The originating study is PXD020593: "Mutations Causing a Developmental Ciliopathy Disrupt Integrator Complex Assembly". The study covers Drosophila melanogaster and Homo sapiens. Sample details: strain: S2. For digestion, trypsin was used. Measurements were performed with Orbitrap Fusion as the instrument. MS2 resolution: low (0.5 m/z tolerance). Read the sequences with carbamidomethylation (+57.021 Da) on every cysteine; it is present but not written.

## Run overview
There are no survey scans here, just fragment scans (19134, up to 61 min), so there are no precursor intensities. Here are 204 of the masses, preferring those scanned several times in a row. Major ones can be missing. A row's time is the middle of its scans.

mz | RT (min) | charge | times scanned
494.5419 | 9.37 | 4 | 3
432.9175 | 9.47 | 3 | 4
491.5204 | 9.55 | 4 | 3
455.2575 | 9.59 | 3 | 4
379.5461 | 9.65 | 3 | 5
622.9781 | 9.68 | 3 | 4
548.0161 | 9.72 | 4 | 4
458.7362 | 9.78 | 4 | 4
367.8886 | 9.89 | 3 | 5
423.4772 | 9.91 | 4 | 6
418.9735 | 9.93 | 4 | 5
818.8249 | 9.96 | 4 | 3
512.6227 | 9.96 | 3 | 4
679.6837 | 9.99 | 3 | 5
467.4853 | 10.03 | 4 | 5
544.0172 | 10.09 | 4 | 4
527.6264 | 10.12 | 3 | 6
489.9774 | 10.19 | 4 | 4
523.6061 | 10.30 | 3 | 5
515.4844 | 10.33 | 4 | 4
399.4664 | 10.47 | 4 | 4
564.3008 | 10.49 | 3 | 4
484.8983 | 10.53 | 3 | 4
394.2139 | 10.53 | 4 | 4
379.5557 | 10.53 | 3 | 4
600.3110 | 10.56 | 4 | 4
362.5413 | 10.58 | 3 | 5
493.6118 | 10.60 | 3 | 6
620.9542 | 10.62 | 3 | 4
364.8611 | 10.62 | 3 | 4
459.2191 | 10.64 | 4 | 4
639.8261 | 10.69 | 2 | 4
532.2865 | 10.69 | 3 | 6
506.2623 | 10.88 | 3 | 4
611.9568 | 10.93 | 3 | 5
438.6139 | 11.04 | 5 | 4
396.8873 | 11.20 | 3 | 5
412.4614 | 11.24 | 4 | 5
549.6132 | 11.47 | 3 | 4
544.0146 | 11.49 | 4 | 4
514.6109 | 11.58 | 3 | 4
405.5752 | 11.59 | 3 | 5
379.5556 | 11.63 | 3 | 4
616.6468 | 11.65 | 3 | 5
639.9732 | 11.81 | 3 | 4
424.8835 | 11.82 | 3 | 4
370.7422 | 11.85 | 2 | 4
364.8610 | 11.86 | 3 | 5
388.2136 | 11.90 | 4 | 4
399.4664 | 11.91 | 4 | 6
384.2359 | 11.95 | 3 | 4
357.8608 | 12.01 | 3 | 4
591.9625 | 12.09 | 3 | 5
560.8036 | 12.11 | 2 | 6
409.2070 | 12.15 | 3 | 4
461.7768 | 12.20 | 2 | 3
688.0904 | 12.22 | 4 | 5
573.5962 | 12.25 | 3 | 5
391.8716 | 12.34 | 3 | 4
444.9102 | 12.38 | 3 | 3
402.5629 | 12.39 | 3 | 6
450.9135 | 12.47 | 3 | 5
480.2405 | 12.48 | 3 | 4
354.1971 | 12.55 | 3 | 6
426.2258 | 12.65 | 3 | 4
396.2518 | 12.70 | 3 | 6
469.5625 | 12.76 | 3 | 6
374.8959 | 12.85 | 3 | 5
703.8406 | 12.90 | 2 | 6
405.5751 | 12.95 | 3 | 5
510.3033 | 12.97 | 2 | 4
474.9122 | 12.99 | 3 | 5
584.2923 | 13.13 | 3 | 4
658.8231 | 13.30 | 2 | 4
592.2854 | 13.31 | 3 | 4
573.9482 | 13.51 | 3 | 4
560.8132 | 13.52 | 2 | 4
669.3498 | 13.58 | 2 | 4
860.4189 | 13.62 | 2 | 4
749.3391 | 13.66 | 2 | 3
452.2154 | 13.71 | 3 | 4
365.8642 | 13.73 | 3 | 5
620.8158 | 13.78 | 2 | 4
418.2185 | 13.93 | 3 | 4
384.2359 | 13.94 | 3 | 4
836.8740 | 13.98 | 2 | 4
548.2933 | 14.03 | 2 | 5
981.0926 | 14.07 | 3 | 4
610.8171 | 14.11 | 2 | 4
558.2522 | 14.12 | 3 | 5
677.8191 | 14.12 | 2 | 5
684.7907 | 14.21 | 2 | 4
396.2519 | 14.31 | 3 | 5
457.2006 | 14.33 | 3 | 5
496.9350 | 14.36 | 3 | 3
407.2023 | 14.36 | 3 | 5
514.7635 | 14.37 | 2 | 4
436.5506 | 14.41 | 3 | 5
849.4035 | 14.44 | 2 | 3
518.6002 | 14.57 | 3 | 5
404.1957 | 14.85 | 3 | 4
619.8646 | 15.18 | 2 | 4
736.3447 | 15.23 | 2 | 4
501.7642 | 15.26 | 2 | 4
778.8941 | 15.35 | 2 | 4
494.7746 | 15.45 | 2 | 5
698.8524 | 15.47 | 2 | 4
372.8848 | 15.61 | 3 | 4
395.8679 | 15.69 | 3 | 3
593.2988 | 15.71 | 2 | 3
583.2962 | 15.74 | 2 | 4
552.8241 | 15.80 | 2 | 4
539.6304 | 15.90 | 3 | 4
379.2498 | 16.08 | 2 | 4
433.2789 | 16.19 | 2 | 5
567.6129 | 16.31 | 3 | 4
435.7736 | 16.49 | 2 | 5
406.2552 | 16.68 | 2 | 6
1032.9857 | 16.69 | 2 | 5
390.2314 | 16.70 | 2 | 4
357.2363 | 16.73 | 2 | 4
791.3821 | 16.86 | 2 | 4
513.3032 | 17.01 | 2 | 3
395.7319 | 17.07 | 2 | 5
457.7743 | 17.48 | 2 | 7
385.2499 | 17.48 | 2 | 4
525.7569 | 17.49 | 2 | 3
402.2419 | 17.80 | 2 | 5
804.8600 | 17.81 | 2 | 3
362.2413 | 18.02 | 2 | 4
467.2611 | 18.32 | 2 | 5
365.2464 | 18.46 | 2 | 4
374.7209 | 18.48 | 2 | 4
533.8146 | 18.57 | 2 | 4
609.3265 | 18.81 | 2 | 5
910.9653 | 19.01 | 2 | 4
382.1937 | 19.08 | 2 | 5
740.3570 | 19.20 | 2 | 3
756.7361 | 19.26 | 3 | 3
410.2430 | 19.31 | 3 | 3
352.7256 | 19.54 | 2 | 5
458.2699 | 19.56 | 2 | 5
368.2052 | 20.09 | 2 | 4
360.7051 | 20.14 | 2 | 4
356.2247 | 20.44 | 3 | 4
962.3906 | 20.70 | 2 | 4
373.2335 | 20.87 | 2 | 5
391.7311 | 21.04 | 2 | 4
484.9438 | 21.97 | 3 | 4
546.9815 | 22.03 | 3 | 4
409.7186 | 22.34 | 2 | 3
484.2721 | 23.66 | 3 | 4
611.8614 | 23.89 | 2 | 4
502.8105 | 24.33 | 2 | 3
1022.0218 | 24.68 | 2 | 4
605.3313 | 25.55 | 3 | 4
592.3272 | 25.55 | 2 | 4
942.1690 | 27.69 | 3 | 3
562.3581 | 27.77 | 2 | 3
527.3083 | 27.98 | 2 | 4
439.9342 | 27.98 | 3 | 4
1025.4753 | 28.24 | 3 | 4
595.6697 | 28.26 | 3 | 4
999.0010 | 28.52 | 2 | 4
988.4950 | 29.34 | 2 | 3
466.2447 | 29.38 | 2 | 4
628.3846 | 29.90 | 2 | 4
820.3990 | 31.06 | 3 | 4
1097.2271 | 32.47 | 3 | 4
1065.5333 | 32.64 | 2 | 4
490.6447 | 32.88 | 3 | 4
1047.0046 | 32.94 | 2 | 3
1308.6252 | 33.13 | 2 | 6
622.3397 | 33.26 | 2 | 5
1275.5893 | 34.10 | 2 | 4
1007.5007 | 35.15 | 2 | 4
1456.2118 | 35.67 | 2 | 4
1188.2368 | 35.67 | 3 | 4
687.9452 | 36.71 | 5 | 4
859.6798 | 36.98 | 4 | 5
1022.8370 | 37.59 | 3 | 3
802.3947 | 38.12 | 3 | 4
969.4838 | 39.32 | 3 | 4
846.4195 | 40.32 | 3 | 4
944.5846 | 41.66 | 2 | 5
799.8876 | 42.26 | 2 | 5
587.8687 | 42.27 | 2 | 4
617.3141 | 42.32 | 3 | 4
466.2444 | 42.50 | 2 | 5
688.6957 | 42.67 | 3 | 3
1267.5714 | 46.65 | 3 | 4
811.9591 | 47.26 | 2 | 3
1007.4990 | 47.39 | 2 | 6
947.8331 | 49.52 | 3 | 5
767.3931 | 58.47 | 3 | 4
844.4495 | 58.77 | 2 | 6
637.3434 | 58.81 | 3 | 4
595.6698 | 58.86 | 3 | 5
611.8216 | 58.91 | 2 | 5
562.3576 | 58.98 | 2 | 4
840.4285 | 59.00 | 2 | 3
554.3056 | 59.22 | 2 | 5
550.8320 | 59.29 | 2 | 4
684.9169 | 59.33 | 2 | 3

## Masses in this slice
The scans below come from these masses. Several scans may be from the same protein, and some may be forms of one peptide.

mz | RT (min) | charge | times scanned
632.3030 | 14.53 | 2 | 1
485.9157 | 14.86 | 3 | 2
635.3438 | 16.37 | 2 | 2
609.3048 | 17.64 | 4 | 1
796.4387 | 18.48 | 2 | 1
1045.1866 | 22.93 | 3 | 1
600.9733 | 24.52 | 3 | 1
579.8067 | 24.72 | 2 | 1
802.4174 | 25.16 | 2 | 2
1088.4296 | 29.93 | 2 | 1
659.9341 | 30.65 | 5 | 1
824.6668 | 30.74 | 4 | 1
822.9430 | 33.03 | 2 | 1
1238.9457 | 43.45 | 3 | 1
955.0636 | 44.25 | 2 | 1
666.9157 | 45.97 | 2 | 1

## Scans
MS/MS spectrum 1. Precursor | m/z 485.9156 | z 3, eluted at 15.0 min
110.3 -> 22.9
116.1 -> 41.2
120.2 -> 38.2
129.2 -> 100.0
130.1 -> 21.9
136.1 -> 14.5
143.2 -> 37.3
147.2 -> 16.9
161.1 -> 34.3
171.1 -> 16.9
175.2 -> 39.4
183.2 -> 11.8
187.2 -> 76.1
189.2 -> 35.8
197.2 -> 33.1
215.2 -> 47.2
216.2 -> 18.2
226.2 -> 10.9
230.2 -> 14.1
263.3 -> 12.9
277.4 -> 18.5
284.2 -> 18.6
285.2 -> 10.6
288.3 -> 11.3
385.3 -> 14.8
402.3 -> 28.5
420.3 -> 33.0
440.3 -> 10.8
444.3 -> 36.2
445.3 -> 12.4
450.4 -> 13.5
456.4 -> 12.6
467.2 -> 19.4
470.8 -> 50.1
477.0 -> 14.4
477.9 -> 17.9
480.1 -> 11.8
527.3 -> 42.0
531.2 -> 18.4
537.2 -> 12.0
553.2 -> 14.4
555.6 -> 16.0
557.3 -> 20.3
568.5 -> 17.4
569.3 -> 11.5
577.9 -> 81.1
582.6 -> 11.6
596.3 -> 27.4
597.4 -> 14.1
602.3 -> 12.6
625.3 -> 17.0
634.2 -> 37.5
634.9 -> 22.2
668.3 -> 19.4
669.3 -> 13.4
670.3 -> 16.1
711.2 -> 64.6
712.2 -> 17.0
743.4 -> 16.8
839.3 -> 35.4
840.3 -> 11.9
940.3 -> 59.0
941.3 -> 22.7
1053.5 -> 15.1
Peptide call: DVPSGKQNNNNIR
How sure: strong, 95%
Fragment annotation:
* 187.2 = a_2
* 940.3 = b_9
* 470.8 = b_9++
* 215.2 = b_2
* 175.2 = y_1
* 197.2 = b_2-H2O
* 402.3 = y_3
* 941.3 = b_9 M+1
* 385.3 = y_3-NH3
* 456.4 = b_5
* 480.1 = parent-H2O+++
* 288.3 = y_2

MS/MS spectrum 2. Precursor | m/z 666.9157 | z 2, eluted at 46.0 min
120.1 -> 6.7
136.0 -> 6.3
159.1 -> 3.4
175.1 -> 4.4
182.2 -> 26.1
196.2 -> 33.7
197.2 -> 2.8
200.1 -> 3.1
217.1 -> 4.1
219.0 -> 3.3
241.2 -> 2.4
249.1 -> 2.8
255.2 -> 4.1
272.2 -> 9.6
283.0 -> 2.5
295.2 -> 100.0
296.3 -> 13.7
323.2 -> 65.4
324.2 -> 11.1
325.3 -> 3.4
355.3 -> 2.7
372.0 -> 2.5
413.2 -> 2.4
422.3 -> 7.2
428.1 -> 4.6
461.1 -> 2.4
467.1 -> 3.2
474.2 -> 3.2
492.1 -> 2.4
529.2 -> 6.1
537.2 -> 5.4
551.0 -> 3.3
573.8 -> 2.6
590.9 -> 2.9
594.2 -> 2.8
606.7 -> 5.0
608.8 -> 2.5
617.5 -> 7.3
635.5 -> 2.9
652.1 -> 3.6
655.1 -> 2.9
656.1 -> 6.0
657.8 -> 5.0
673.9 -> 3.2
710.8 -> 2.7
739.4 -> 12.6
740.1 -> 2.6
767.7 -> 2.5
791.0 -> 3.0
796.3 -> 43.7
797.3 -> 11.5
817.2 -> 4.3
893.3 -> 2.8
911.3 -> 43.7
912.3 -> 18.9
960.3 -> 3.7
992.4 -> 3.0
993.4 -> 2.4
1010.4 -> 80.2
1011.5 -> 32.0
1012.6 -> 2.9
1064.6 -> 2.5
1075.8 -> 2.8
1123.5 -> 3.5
Peptide call: no reliable match

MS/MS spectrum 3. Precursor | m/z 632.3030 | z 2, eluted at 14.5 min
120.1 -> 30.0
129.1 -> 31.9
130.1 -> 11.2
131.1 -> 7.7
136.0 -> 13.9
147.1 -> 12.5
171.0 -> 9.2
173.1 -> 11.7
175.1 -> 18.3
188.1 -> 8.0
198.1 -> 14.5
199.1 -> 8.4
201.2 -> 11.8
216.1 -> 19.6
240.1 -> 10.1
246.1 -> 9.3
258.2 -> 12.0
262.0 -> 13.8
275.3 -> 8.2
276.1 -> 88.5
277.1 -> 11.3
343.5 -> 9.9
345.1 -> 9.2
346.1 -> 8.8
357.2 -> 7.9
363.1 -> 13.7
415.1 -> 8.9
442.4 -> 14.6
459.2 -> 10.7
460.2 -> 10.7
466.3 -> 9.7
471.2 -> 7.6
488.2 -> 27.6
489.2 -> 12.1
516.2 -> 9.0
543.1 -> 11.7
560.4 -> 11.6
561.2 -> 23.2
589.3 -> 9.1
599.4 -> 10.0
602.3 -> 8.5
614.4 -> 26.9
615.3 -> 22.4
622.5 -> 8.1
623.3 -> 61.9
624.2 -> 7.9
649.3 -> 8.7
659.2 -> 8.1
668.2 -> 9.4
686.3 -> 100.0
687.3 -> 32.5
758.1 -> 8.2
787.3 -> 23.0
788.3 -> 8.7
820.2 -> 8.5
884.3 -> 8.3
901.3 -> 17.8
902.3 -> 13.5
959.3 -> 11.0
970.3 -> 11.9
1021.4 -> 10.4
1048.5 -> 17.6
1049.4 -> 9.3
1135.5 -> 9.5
Peptide call: QSFNTPTPDTR
How sure: very strong, 99%
Fragment annotation:
* 686.3 = y_6
* 276.1 = y_2
* 623.3 = parent-H2O++
* 687.3 = y_6 M+1
* 120.1 = F immonium
* 488.2 = y_4
* 561.2 = b_5-NH3
* 787.3 = y_7
* 216.1 = b_2
* 175.1 = y_1
* 901.3 = y_8
* 1048.5 = y_9
* 198.1 = b_2-H2O
* 363.1 = b_3
* 489.2 = y_4 M+1
* 970.3 = b_9-H2O
* 460.2 = b_4-NH3
* 459.2 = b_4-H2O
* 1135.5 = y_10
* 1049.4 = y_9 M+1
* 345.1 = b_3-H2O
* 589.3 = y_5
* 788.3 = y_7 M+1
* 188.1 = a_2
* 471.2 = y_4-NH3

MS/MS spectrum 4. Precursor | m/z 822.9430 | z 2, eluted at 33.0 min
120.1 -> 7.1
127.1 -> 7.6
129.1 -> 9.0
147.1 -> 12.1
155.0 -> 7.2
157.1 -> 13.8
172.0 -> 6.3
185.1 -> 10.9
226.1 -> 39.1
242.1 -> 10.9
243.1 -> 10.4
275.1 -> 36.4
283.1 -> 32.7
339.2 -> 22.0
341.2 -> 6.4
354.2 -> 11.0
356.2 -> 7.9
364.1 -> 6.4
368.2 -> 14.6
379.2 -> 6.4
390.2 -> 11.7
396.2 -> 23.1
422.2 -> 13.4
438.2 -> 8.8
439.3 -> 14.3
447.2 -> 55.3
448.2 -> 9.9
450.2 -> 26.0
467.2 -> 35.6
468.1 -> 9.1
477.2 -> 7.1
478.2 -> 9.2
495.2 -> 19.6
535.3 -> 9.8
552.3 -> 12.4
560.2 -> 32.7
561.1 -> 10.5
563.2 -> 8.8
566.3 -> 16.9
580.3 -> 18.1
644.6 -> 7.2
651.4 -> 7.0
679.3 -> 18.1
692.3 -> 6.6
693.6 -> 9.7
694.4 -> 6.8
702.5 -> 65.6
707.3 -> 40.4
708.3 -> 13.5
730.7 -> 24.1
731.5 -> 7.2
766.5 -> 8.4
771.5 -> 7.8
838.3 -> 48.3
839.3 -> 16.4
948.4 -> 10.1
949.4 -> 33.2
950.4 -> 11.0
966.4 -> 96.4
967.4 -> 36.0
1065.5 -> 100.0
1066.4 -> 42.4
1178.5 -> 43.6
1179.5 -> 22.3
Peptide call: LAGPQLVQMFIGDGAK
How sure: very strong, 99%
Fragment annotation:
* 1065.5 = y_10
* 966.4 = y_9
* 702.5 = y_13++
* 447.2 = y_5
* 838.3 = y_8
* 1178.5 = y_11
* 1066.4 = y_10 M+1
* 707.3 = y_7
* 275.1 = y_3
* 967.4 = y_9 M+1
* 467.2 = b_5
* 949.4 = y_9-NH3
* 560.2 = y_6
* 450.2 = b_5-NH3
* 730.7 = y_14++
* 1179.5 = y_11 M+1
* 339.2 = b_4
* 580.3 = b_6
* 679.3 = b_7
* 839.3 = y_8 M+1
* 439.3 = a_5
* 157.1 = a_2
* 708.3 = y_7 M+1
* 552.3 = a_6
* 147.1 = y_1
* 390.2 = y_4
* 950.4 = y_9-NH3 M+1
* 185.1 = b_2
* 242.1 = b_3
* 561.1 = y_6 M+1
* 948.4 = y_9-H2O
* 448.2 = y_5 M+1
* 468.1 = b_5 M+1
* 129.1 = y_1-H2O
* 563.2 = b_6-NH3
* 766.5 = y_15++
* 120.1 = F immonium
* 651.4 = a_7

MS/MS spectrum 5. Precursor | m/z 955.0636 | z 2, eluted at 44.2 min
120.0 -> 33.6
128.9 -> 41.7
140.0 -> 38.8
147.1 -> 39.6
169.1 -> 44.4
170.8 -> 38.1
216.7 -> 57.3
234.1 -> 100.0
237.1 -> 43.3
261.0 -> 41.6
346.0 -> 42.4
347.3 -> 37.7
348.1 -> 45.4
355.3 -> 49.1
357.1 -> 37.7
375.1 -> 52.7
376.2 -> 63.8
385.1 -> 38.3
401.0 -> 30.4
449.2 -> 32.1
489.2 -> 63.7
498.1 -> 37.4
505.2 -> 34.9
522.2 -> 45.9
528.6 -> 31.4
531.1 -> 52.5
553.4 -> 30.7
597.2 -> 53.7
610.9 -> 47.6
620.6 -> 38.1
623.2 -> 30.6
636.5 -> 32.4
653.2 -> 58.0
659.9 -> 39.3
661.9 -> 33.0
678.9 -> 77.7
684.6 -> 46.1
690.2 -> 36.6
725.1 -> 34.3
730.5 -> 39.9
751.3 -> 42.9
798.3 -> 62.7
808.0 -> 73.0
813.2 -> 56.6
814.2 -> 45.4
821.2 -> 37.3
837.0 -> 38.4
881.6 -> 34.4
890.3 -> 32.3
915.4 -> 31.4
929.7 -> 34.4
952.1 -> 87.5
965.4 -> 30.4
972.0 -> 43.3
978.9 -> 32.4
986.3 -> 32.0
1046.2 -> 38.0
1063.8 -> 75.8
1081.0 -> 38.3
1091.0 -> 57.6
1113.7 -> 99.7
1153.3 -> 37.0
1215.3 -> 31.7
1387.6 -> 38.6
Peptide call: no reliable match

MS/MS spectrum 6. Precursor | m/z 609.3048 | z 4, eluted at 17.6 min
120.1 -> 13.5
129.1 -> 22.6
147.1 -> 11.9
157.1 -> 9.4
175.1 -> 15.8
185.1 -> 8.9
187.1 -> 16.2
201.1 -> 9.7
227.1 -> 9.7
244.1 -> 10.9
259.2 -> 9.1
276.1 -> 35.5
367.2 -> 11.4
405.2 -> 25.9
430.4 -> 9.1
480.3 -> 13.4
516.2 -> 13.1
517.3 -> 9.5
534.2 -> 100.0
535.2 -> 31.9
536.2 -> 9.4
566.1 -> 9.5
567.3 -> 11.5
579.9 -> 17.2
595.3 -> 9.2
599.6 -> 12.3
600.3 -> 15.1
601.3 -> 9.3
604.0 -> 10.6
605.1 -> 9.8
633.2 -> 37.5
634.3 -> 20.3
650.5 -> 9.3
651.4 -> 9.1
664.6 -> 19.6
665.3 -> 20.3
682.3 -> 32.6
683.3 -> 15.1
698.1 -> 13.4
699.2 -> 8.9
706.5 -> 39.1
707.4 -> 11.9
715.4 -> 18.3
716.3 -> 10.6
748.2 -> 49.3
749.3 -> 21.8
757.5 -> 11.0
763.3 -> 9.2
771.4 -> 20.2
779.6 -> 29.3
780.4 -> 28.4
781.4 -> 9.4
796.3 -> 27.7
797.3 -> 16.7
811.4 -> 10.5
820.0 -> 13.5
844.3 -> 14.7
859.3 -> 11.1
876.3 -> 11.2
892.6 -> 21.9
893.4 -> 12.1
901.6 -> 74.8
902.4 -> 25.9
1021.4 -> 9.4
Peptide call: RPILSDNPAGHGLTEQDVEETR
How sure: very strong, 99%
Fragment annotation:
* 534.2 = y_4
* 901.6 = b_17++
* 748.2 = y_6
* 633.2 = y_5
* 276.1 = y_2
* 682.3 = b_6
* 535.2 = y_4 M+1
* 780.4 = b_15++
* 796.3 = b_7
* 405.2 = y_3
* 129.1 = a_1
* 749.3 = y_6 M+1
* 665.3 = b_6-NH3 or b_13++
* 634.3 = y_5 M+1
* 715.4 = b_14++
* 579.9 = b_11++
* 797.3 = b_7 M+1
* 175.1 = y_1
* 683.3 = b_6 M+1
* 844.3 = b_16++
* 820.0 = y_15++
* 480.3 = b_4
* 567.3 = b_5
* 367.2 = b_3
* 876.3 = y_7
* 1021.4 = b_10

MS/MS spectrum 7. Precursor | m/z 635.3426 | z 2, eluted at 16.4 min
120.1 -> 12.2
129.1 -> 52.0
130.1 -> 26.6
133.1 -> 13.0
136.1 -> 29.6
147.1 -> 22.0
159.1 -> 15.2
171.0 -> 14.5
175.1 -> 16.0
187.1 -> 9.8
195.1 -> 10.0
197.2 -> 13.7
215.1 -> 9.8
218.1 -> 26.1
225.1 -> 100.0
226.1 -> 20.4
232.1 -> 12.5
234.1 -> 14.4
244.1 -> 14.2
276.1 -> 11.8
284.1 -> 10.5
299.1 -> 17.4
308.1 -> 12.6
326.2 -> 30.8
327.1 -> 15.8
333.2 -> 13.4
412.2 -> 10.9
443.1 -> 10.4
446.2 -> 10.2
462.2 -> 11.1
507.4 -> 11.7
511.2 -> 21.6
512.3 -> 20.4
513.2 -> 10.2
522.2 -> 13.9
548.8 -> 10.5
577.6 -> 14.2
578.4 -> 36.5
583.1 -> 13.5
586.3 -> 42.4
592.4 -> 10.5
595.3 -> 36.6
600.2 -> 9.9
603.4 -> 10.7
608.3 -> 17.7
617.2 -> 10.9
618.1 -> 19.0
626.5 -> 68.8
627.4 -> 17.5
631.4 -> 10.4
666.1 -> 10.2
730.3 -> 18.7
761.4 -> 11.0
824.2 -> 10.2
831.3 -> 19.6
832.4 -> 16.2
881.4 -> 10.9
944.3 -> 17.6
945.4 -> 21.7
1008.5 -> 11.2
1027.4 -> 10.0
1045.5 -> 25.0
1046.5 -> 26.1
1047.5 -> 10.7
Peptide call: SHTLTGNLLDAK
How sure: very strong, 99%
Fragment annotation:
* 225.1 = b_2
* 626.5 = parent-H2O++
* 129.1 = y_1-H2O
* 326.2 = b_3
* 218.1 = y_2
* 1045.5 = y_10
* 147.1 = y_1
* 831.3 = y_8
* 730.3 = y_7
* 522.2 = b_5-H2O
* 333.2 = y_3
* 308.1 = b_3-H2O
* 446.2 = y_4

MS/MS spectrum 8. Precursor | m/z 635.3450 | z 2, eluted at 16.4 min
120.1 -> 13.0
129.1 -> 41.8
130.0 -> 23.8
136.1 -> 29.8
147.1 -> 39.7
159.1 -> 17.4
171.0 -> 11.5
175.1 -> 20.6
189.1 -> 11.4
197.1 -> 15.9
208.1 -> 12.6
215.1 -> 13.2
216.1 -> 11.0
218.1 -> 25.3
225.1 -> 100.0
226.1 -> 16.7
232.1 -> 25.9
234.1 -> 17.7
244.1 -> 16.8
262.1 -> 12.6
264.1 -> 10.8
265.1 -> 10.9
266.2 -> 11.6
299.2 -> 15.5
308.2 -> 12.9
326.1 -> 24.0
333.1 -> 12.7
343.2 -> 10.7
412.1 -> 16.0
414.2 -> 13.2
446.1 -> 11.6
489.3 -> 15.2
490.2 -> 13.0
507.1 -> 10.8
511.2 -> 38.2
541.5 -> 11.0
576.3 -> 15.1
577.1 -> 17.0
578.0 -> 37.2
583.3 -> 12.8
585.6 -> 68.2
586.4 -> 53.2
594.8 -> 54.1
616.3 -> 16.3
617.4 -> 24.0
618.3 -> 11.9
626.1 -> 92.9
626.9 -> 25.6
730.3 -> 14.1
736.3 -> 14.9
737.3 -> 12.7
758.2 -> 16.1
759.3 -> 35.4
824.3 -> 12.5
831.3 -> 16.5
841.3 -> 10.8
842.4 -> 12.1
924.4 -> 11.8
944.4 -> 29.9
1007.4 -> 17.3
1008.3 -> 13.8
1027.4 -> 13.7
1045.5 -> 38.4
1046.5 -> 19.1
The same precursor as scan 7 and at about the same time. Recurring here: that scan's b_3, y_1, y_2, y_3, y_4, y_7, y_8 and y_10.
Peptide call: SHTLTGNLLDAK
How sure: very strong, 99%
Fragment annotation:
* 225.1 = b_2
* 626.1 = parent-H2O++
* 129.1 = y_1-H2O
* 147.1 = y_1
* 1045.5 = y_10
* 944.4 = y_9
* 218.1 = y_2
* 326.1 = b_3
* 1046.5 = y_10 M+1
* 831.3 = y_8
* 197.1 = a_2
* 730.3 = y_7
* 308.2 = b_3-H2O
* 333.1 = y_3
* 824.3 = b_8
* 446.1 = y_4

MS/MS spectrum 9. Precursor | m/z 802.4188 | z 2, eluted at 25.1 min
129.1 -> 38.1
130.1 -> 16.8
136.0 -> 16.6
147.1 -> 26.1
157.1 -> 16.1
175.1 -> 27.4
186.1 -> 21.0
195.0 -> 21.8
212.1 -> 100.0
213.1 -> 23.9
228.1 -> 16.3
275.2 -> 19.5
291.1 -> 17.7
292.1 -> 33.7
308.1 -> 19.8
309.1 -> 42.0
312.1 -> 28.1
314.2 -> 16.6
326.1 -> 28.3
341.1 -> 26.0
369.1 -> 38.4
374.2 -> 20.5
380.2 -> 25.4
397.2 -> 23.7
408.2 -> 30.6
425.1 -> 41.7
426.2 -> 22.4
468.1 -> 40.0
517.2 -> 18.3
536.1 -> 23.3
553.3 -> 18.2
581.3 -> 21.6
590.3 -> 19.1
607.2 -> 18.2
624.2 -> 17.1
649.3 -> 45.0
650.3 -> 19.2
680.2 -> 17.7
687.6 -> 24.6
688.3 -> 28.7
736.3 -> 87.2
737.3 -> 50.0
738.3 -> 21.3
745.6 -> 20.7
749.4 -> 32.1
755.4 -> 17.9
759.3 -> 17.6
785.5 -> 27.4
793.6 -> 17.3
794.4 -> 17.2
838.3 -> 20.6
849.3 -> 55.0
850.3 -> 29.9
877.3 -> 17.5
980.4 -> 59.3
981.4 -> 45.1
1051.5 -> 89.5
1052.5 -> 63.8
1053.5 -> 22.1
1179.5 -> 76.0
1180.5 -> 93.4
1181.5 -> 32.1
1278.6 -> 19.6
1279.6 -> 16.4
Peptide call: NPNVQAMISPTYLR
How sure: very strong, 99%
Fragment annotation:
* 212.1 = b_2
* 1051.5 = y_9
* 736.3 = y_6
* 1179.5 = y_10
* 980.4 = y_8
* 849.3 = y_7
* 737.3 = y_6 M+1
* 981.4 = y_8 M+1
* 649.3 = y_5
* 309.1 = b_3-NH3
* 425.1 = b_4
* 408.2 = b_4-NH3
* 326.1 = b_3
* 175.1 = y_1
* 397.2 = a_4
* 536.1 = b_5-NH3
* 195.0 = b_2-NH3
* 745.6 = y_13++
* 308.1 = b_3-H2O
* 1278.6 = y_11
* 650.3 = y_5 M+1
* 590.3 = y_10++
* 607.2 = b_6-NH3
* 553.3 = b_5
* 755.4 = b_7
* 793.6 = parent-H2O++
* 624.2 = b_6
* 136.0 = Y immonium
* 1279.6 = y_11 M+1
* 157.1 = y_1-H2O

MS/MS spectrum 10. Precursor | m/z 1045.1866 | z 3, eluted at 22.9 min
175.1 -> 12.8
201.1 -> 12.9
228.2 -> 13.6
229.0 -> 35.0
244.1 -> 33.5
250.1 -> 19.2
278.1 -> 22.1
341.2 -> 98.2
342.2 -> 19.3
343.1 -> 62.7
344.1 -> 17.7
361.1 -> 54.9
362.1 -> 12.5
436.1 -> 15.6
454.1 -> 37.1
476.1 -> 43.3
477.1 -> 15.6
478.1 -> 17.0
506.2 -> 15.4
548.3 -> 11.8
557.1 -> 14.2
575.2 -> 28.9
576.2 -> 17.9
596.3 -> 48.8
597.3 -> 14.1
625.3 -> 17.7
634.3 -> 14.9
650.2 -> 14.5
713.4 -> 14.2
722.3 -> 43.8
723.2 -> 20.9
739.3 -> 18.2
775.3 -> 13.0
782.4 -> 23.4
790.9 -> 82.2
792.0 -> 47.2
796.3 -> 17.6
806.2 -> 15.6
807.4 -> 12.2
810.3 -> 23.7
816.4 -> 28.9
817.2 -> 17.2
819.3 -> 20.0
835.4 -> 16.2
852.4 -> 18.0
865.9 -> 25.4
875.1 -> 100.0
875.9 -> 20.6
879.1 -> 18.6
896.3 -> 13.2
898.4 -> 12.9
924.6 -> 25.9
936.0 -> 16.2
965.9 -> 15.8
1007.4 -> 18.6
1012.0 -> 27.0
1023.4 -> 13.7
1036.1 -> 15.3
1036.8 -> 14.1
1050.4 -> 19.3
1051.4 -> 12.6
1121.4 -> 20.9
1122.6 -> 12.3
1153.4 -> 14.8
Peptide call: EPSGTPVAASSEATVPAPGSASSSNSPLPGTPPK picked at isotope +1
How sure: strong, 90%
Fragment annotation:
* 875.1 = y_19++
* 341.2 = y_3
* 790.9 = y_17++
* 596.3 = y_6
* 454.1 = b_5-H2O
* 244.1 = y_2
* 924.6 = y_20++
* 810.3 = b_9
* 250.1 = y_5++
* 1007.4 = y_10
* 739.3 = b_8
* 806.2 = y_8
* 650.2 = b_7-H2O
* 597.3 = y_6 M+1

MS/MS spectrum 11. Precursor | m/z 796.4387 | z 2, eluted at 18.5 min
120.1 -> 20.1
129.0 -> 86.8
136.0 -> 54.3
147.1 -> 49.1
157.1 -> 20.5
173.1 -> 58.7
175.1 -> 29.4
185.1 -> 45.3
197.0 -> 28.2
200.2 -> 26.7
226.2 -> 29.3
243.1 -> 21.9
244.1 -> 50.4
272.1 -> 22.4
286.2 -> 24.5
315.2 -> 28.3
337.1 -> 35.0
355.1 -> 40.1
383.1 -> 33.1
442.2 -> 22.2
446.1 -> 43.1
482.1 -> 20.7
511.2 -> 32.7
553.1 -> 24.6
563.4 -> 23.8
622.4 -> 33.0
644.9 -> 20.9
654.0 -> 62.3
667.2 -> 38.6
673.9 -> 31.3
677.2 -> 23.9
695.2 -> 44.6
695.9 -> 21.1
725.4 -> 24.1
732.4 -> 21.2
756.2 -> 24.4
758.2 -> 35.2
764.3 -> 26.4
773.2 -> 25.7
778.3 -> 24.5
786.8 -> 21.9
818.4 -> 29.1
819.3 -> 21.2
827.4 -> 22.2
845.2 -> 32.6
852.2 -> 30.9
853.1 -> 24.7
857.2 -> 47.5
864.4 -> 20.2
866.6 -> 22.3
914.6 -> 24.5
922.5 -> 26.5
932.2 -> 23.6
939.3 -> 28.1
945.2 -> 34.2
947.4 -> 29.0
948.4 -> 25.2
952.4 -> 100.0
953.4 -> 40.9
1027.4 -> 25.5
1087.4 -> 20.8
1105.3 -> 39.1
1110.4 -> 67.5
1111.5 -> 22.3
Peptide call: SPTPVGTPVSSAPVAPK
How sure: very strong, 99%
Fragment annotation:
* 952.4 = y_10
* 129.0 = y_1-H2O
* 1110.4 = y_12
* 654.0 = y_14++
* 244.1 = y_2
* 147.1 = y_1
* 185.1 = b_2
* 953.4 = y_10 M+1
* 355.1 = a_4
* 383.1 = b_4
* 511.2 = y_5
* 818.4 = b_9-H2O
* 315.2 = y_3
* 756.2 = y_8
* 1111.5 = y_12 M+1
* 482.1 = b_5
* 157.1 = a_2

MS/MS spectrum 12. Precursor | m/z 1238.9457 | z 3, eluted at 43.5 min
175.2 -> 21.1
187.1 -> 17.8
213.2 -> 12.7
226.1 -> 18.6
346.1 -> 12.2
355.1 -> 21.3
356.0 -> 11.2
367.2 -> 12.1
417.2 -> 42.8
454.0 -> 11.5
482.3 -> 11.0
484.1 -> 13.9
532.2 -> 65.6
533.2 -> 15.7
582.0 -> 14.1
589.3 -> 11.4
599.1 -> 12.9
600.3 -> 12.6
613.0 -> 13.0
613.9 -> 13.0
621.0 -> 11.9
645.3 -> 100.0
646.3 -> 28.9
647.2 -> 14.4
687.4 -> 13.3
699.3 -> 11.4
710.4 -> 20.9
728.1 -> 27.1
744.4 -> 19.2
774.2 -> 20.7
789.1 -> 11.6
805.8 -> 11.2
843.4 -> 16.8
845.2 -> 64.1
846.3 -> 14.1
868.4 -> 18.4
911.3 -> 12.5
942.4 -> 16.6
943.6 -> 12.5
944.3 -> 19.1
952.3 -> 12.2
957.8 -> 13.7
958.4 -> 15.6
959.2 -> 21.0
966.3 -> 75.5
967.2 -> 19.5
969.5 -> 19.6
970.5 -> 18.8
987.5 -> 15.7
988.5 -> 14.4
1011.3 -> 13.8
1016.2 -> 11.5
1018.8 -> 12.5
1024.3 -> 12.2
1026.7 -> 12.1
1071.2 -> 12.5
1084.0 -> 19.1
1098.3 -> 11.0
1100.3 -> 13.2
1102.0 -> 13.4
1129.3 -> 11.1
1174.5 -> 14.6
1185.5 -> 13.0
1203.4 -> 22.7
Peptide call: TLPYLVSNVIELLDVDPQEEEDDGSVTVLDNQR
How sure: strong, 90%
Fragment annotation:
* 645.3 = y_5
* 966.3 = y_17++
* 532.2 = y_4
* 845.2 = y_7
* 417.2 = y_3
* 646.3 = y_5 M+1
* 1203.4 = y_11
* 175.2 = y_1
* 969.5 = b_9-H2O
* 744.4 = y_6
* 944.3 = y_8
* 187.1 = a_2
* 533.2 = y_4 M+1
* 987.5 = b_9
* 846.3 = y_7 M+1
* 687.4 = b_6
* 1185.5 = y_11-H2O

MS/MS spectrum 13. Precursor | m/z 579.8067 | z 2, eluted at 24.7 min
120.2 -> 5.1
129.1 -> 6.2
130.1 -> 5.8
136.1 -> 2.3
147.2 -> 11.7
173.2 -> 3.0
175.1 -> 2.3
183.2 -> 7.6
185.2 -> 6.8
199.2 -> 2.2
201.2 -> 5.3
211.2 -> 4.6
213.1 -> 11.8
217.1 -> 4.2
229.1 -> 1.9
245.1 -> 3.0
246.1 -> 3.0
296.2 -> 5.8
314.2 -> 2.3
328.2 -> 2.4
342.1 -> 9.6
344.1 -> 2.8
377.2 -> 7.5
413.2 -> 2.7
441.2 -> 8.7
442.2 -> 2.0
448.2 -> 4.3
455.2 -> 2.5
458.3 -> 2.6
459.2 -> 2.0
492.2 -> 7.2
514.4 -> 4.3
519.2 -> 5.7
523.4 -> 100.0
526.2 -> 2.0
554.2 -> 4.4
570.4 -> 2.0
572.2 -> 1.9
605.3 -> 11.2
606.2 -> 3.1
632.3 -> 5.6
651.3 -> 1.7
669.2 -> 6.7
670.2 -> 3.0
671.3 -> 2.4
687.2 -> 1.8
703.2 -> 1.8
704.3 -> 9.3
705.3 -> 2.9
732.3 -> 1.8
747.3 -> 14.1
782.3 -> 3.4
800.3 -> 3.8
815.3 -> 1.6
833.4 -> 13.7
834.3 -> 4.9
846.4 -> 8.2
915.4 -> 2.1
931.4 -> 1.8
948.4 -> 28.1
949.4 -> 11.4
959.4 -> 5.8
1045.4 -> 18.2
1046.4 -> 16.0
Peptide call: IPDEVIDMVK
How sure: very strong, 99%
Fragment annotation:
* 523.4 = y_9++
* 948.4 = y_8
* 1045.4 = y_9
* 833.4 = y_7
* 147.2 = y_1
* 949.4 = y_8 M+1
* 605.3 = y_5
* 704.3 = y_6
* 183.2 = a_2
* 377.2 = y_3
* 492.2 = y_4
* 129.1 = y_1-H2O
* 834.3 = y_7 M+1
* 211.2 = b_2
* 554.2 = b_5
* 782.3 = b_7
* 606.2 = y_5 M+1
* 246.1 = y_2
* 705.3 = y_6 M+1
* 455.2 = b_4
* 229.1 = y_2-NH3
* 815.3 = y_7-H2O

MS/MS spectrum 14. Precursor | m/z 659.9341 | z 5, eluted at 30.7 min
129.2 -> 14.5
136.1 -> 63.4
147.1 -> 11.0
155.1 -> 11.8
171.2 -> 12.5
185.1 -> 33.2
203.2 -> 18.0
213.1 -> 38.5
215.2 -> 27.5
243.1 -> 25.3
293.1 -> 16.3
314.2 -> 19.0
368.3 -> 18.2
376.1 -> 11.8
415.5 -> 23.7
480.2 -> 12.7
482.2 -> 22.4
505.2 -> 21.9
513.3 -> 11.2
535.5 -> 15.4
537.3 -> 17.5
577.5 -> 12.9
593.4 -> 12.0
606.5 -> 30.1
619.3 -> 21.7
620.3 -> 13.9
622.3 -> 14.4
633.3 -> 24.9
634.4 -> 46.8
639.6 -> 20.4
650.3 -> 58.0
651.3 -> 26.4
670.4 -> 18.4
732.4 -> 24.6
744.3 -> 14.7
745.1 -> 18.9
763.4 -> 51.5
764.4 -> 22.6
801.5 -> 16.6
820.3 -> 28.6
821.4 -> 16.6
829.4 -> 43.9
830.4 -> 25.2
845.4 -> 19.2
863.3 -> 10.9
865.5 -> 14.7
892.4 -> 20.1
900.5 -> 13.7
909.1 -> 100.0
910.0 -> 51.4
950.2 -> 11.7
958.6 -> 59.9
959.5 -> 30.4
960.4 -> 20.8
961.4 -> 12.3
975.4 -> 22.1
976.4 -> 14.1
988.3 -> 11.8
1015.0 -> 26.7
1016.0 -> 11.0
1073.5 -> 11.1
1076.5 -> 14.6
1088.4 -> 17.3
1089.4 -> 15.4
Peptide call: IGLGTHAIPDYEIVSENFHEMLPLHSFTK
How sure: very strong, 99%
Fragment annotation:
* 909.1 = y_15++
* 136.1 = Y immonium
* 958.6 = y_16++
* 650.3 = b_7
* 763.4 = b_8
* 634.4 = b_12++
* 829.4 = y_7
* 606.5 = y_15+++
* 1015.0 = y_17++
* 651.3 = b_7 M+1
* 830.4 = y_7 M+1
* 732.4 = y_6
* 764.4 = b_8 M+1
* 482.2 = y_4
* 619.3 = y_5
* 639.6 = y_16+++
* 845.4 = y_21+++
* 670.4 = y_11++
* 537.3 = y_9++
* 865.5 = y_14++
* 622.3 = a_7
* 577.5 = y_14+++
* 171.2 = b_2
* 1073.5 = y_9
* 147.1 = y_1

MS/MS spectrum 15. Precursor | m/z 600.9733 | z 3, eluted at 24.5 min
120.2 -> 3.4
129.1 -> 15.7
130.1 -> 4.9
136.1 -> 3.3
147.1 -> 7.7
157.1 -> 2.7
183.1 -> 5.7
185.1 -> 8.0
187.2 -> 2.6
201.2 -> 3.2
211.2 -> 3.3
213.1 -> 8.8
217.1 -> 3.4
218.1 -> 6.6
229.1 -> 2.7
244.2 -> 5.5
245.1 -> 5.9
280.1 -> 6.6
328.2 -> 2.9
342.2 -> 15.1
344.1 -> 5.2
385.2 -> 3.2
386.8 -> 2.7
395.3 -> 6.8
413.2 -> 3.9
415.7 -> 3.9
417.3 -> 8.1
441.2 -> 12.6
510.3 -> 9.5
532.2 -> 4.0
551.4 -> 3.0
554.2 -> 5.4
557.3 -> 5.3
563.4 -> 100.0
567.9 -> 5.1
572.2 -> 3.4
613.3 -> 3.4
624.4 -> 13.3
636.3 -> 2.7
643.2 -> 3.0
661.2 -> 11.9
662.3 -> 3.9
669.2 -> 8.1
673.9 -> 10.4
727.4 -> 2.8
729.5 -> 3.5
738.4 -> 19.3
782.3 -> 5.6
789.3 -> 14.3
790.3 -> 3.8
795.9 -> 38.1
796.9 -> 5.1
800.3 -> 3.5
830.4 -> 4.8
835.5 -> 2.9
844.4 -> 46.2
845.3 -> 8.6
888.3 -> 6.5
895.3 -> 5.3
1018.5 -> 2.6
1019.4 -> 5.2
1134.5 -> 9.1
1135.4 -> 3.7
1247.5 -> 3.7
Compared with scan 13, the neutral mass is about 642.30 Da heavier. Shared peaks include that scan's b_2, b_5, b_7 and y_1. Moved by the same mass, divided by the ion's charge: scan 13's y_2 to 888.3 (y_8 here), y_3 to 1019.4 (y_9 here), y_4 to 1134.5 (y_10 here), y_5 to 1247.5 (y_11 here), y_9++ to 844.4 (y_15++ here).
Peptide call: IPDEVIDMVKEDAQAK
How sure: very strong, 99%
Fragment annotation:
* 563.4 = y_15+++
* 844.4 = y_15++
* 795.9 = y_14++
* 738.4 = y_13++
* 129.1 = y_1-H2O
* 789.3 = y_7
* 624.4 = y_11++
* 661.2 = y_6
* 673.9 = y_12++
* 510.3 = y_9++
* 1134.5 = y_10
* 417.3 = y_4
* 147.1 = y_1
* 395.3 = y_7++
* 218.1 = y_2
* 888.3 = y_8
* 183.1 = a_2
* 782.3 = b_7
* 554.2 = b_5
* 895.3 = b_8-H2O
* 1019.4 = y_9
* 567.9 = y_10++
* 532.2 = y_5
* 662.3 = y_6 M+1
* 790.3 = y_7 M+1
* 1247.5 = y_11
* 1135.4 = y_10 M+1
* 211.2 = b_2
* 201.2 = y_2-NH3
* 643.2 = y_6-H2O
* 328.2 = y_3-H2O

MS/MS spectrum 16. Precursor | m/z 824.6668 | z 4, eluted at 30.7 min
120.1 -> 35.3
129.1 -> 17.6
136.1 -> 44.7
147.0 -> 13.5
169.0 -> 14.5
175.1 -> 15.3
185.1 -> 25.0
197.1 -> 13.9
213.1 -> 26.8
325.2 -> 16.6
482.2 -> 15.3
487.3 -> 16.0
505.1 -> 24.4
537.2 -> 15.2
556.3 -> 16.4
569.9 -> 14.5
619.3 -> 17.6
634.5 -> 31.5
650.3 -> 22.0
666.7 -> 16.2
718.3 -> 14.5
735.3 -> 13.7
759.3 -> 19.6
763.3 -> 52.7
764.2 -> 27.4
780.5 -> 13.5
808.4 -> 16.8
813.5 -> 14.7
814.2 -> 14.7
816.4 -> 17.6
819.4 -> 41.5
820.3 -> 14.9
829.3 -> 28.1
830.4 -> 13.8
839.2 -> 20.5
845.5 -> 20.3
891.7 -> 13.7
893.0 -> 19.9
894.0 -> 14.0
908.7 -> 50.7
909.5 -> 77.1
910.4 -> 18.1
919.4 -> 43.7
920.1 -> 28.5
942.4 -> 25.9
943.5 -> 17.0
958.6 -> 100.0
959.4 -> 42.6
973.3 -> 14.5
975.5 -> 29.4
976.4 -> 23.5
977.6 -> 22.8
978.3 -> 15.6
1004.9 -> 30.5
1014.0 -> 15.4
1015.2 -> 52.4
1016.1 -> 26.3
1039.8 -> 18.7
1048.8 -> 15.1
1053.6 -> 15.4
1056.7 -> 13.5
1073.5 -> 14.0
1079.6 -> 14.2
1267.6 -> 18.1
Same neutral mass as scan 14, in a different charge state and at about the same time. Recurring here: scan 14's y_4, y_5, y_7, y_9, y_9++, y_15++, y_16++ and y_17++.
Peptide call: IGLGTHAIPDYEIVSENFHEMLPLHSFTK
How sure: very strong, 99%
Fragment annotation:
* 958.6 = y_16++
* 763.3 = b_8
* 1015.2 = y_17++
* 908.7 = y_15++
* 136.1 = Y immonium
* 120.1 = F immonium
* 634.5 = b_12++
* 1004.9 = y_26+++
* 975.5 = b_10
* 829.3 = y_7
* 764.2 = b_8 M+1
* 942.4 = y_8
* 650.3 = b_7
* 1267.6 = b_12
* 619.3 = y_5
* 943.5 = y_8 M+1
* 482.2 = y_4
* 537.2 = y_9++
* 569.9 = b_11++
* 1079.6 = y_18++
* 1073.5 = y_9
* 830.4 = y_7 M+1
* 147.0 = y_1

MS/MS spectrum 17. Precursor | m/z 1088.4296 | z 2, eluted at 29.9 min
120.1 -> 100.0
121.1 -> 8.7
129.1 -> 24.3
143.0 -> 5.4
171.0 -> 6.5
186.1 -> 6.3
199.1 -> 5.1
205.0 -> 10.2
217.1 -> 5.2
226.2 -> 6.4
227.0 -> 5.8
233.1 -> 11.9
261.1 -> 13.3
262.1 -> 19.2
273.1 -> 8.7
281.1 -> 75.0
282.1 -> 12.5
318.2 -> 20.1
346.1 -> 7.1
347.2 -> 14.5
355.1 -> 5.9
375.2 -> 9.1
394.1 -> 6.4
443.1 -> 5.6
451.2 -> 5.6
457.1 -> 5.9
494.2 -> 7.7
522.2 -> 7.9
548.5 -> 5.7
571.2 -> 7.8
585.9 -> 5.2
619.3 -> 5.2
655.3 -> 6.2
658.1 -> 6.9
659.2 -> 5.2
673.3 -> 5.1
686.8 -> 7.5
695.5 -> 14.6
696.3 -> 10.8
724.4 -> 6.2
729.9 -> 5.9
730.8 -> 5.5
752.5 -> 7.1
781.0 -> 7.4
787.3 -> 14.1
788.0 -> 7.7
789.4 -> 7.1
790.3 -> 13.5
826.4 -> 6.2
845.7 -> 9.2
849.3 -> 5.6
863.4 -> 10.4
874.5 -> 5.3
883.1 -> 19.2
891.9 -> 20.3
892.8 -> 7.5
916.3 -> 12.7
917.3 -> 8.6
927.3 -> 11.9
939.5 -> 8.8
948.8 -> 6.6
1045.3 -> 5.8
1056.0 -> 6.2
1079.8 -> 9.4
Peptide call: KPESESEEEDDDMGFGLFD
How sure: very strong, 99%
Fragment annotation:
* 120.1 = F immonium
* 281.1 = y_2
* 891.9 = b_16++
* 787.3 = b_7
* 916.3 = b_8
* 863.4 = b_15++
* 917.3 = b_8 M+1
* 571.2 = b_5
* 658.1 = b_6
* 226.2 = b_2
* 394.1 = y_3
* 655.3 = y_6
* 355.1 = b_3
* 1045.3 = b_9
* 451.2 = y_4

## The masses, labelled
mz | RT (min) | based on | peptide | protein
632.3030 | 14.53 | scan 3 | QSFNTPTPDTR | MBD-R2
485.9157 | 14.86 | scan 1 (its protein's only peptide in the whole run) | DVPSGKQNNNNIR | Phospholipid-transporting ATPase (Q9VK06) (rests on one peptide)
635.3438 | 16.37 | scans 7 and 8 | SHTLTGNLLDAK | MBD-R2
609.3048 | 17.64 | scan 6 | RPILSDNPAGHGLTEQDVEETR | MBD-R2
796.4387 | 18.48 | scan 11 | SPTPVGTPVSSAPVAPK | MBD-R2
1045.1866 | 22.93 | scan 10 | EPSGTPVAASSEATVPAPGSASSSNSPLPGTPPK picked at isotope +1 | MBD-R2
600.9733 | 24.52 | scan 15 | IPDEVIDMVKEDAQAK | U6 snRNA-associated Sm-like protein LSm4 (Q9VKW8)
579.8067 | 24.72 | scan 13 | IPDEVIDMVK | U6 snRNA-associated Sm-like protein LSm4 (Q9VKW8)
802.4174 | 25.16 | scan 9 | NPNVQAMISPTYLR | mip130
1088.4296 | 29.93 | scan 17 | KPESESEEEDDDMGFGLFD | RpLP0
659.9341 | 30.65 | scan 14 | IGLGTHAIPDYEIVSENFHEMLPLHSFTK | mip130
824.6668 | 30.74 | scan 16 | IGLGTHAIPDYEIVSENFHEMLPLHSFTK | mip130
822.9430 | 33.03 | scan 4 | LAGPQLVQMFIGDGAK | Rpt5
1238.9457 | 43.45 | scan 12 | TLPYLVSNVIELLDVDPQEEEDDGSVTVLDNQR | Rpt5
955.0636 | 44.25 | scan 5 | unknown | -
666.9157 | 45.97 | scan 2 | unknown | -

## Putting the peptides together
- Scans 3, 6, 7, 8, 10 and 11: 5 peptides of Protein MBD-R2 (MBD-R2, Q9VGA4). These scans cover residues 175-208, 354-370, 811-843 and 1009-1020 of its 1169 residues.
- Scans 4 and 12: 2 peptides of 26S proteasome regulatory complex subunit p50 (Rpt5, Q9V3V6). These scans cover residues 74-106 and 240-255 of its 428 residues.
- Scans 9, 14 and 16: 2 peptides of LD07342p (mip130, Q9W542). These scans cover residues 447-475 and 668-681 of its 986 residues.
- Scans 13 and 15: 2 peptides of U6 snRNA-associated Sm-like protein LSm4 (CG5356, Q9VKW8). These scans cover residues 71-86 of its 154 residues.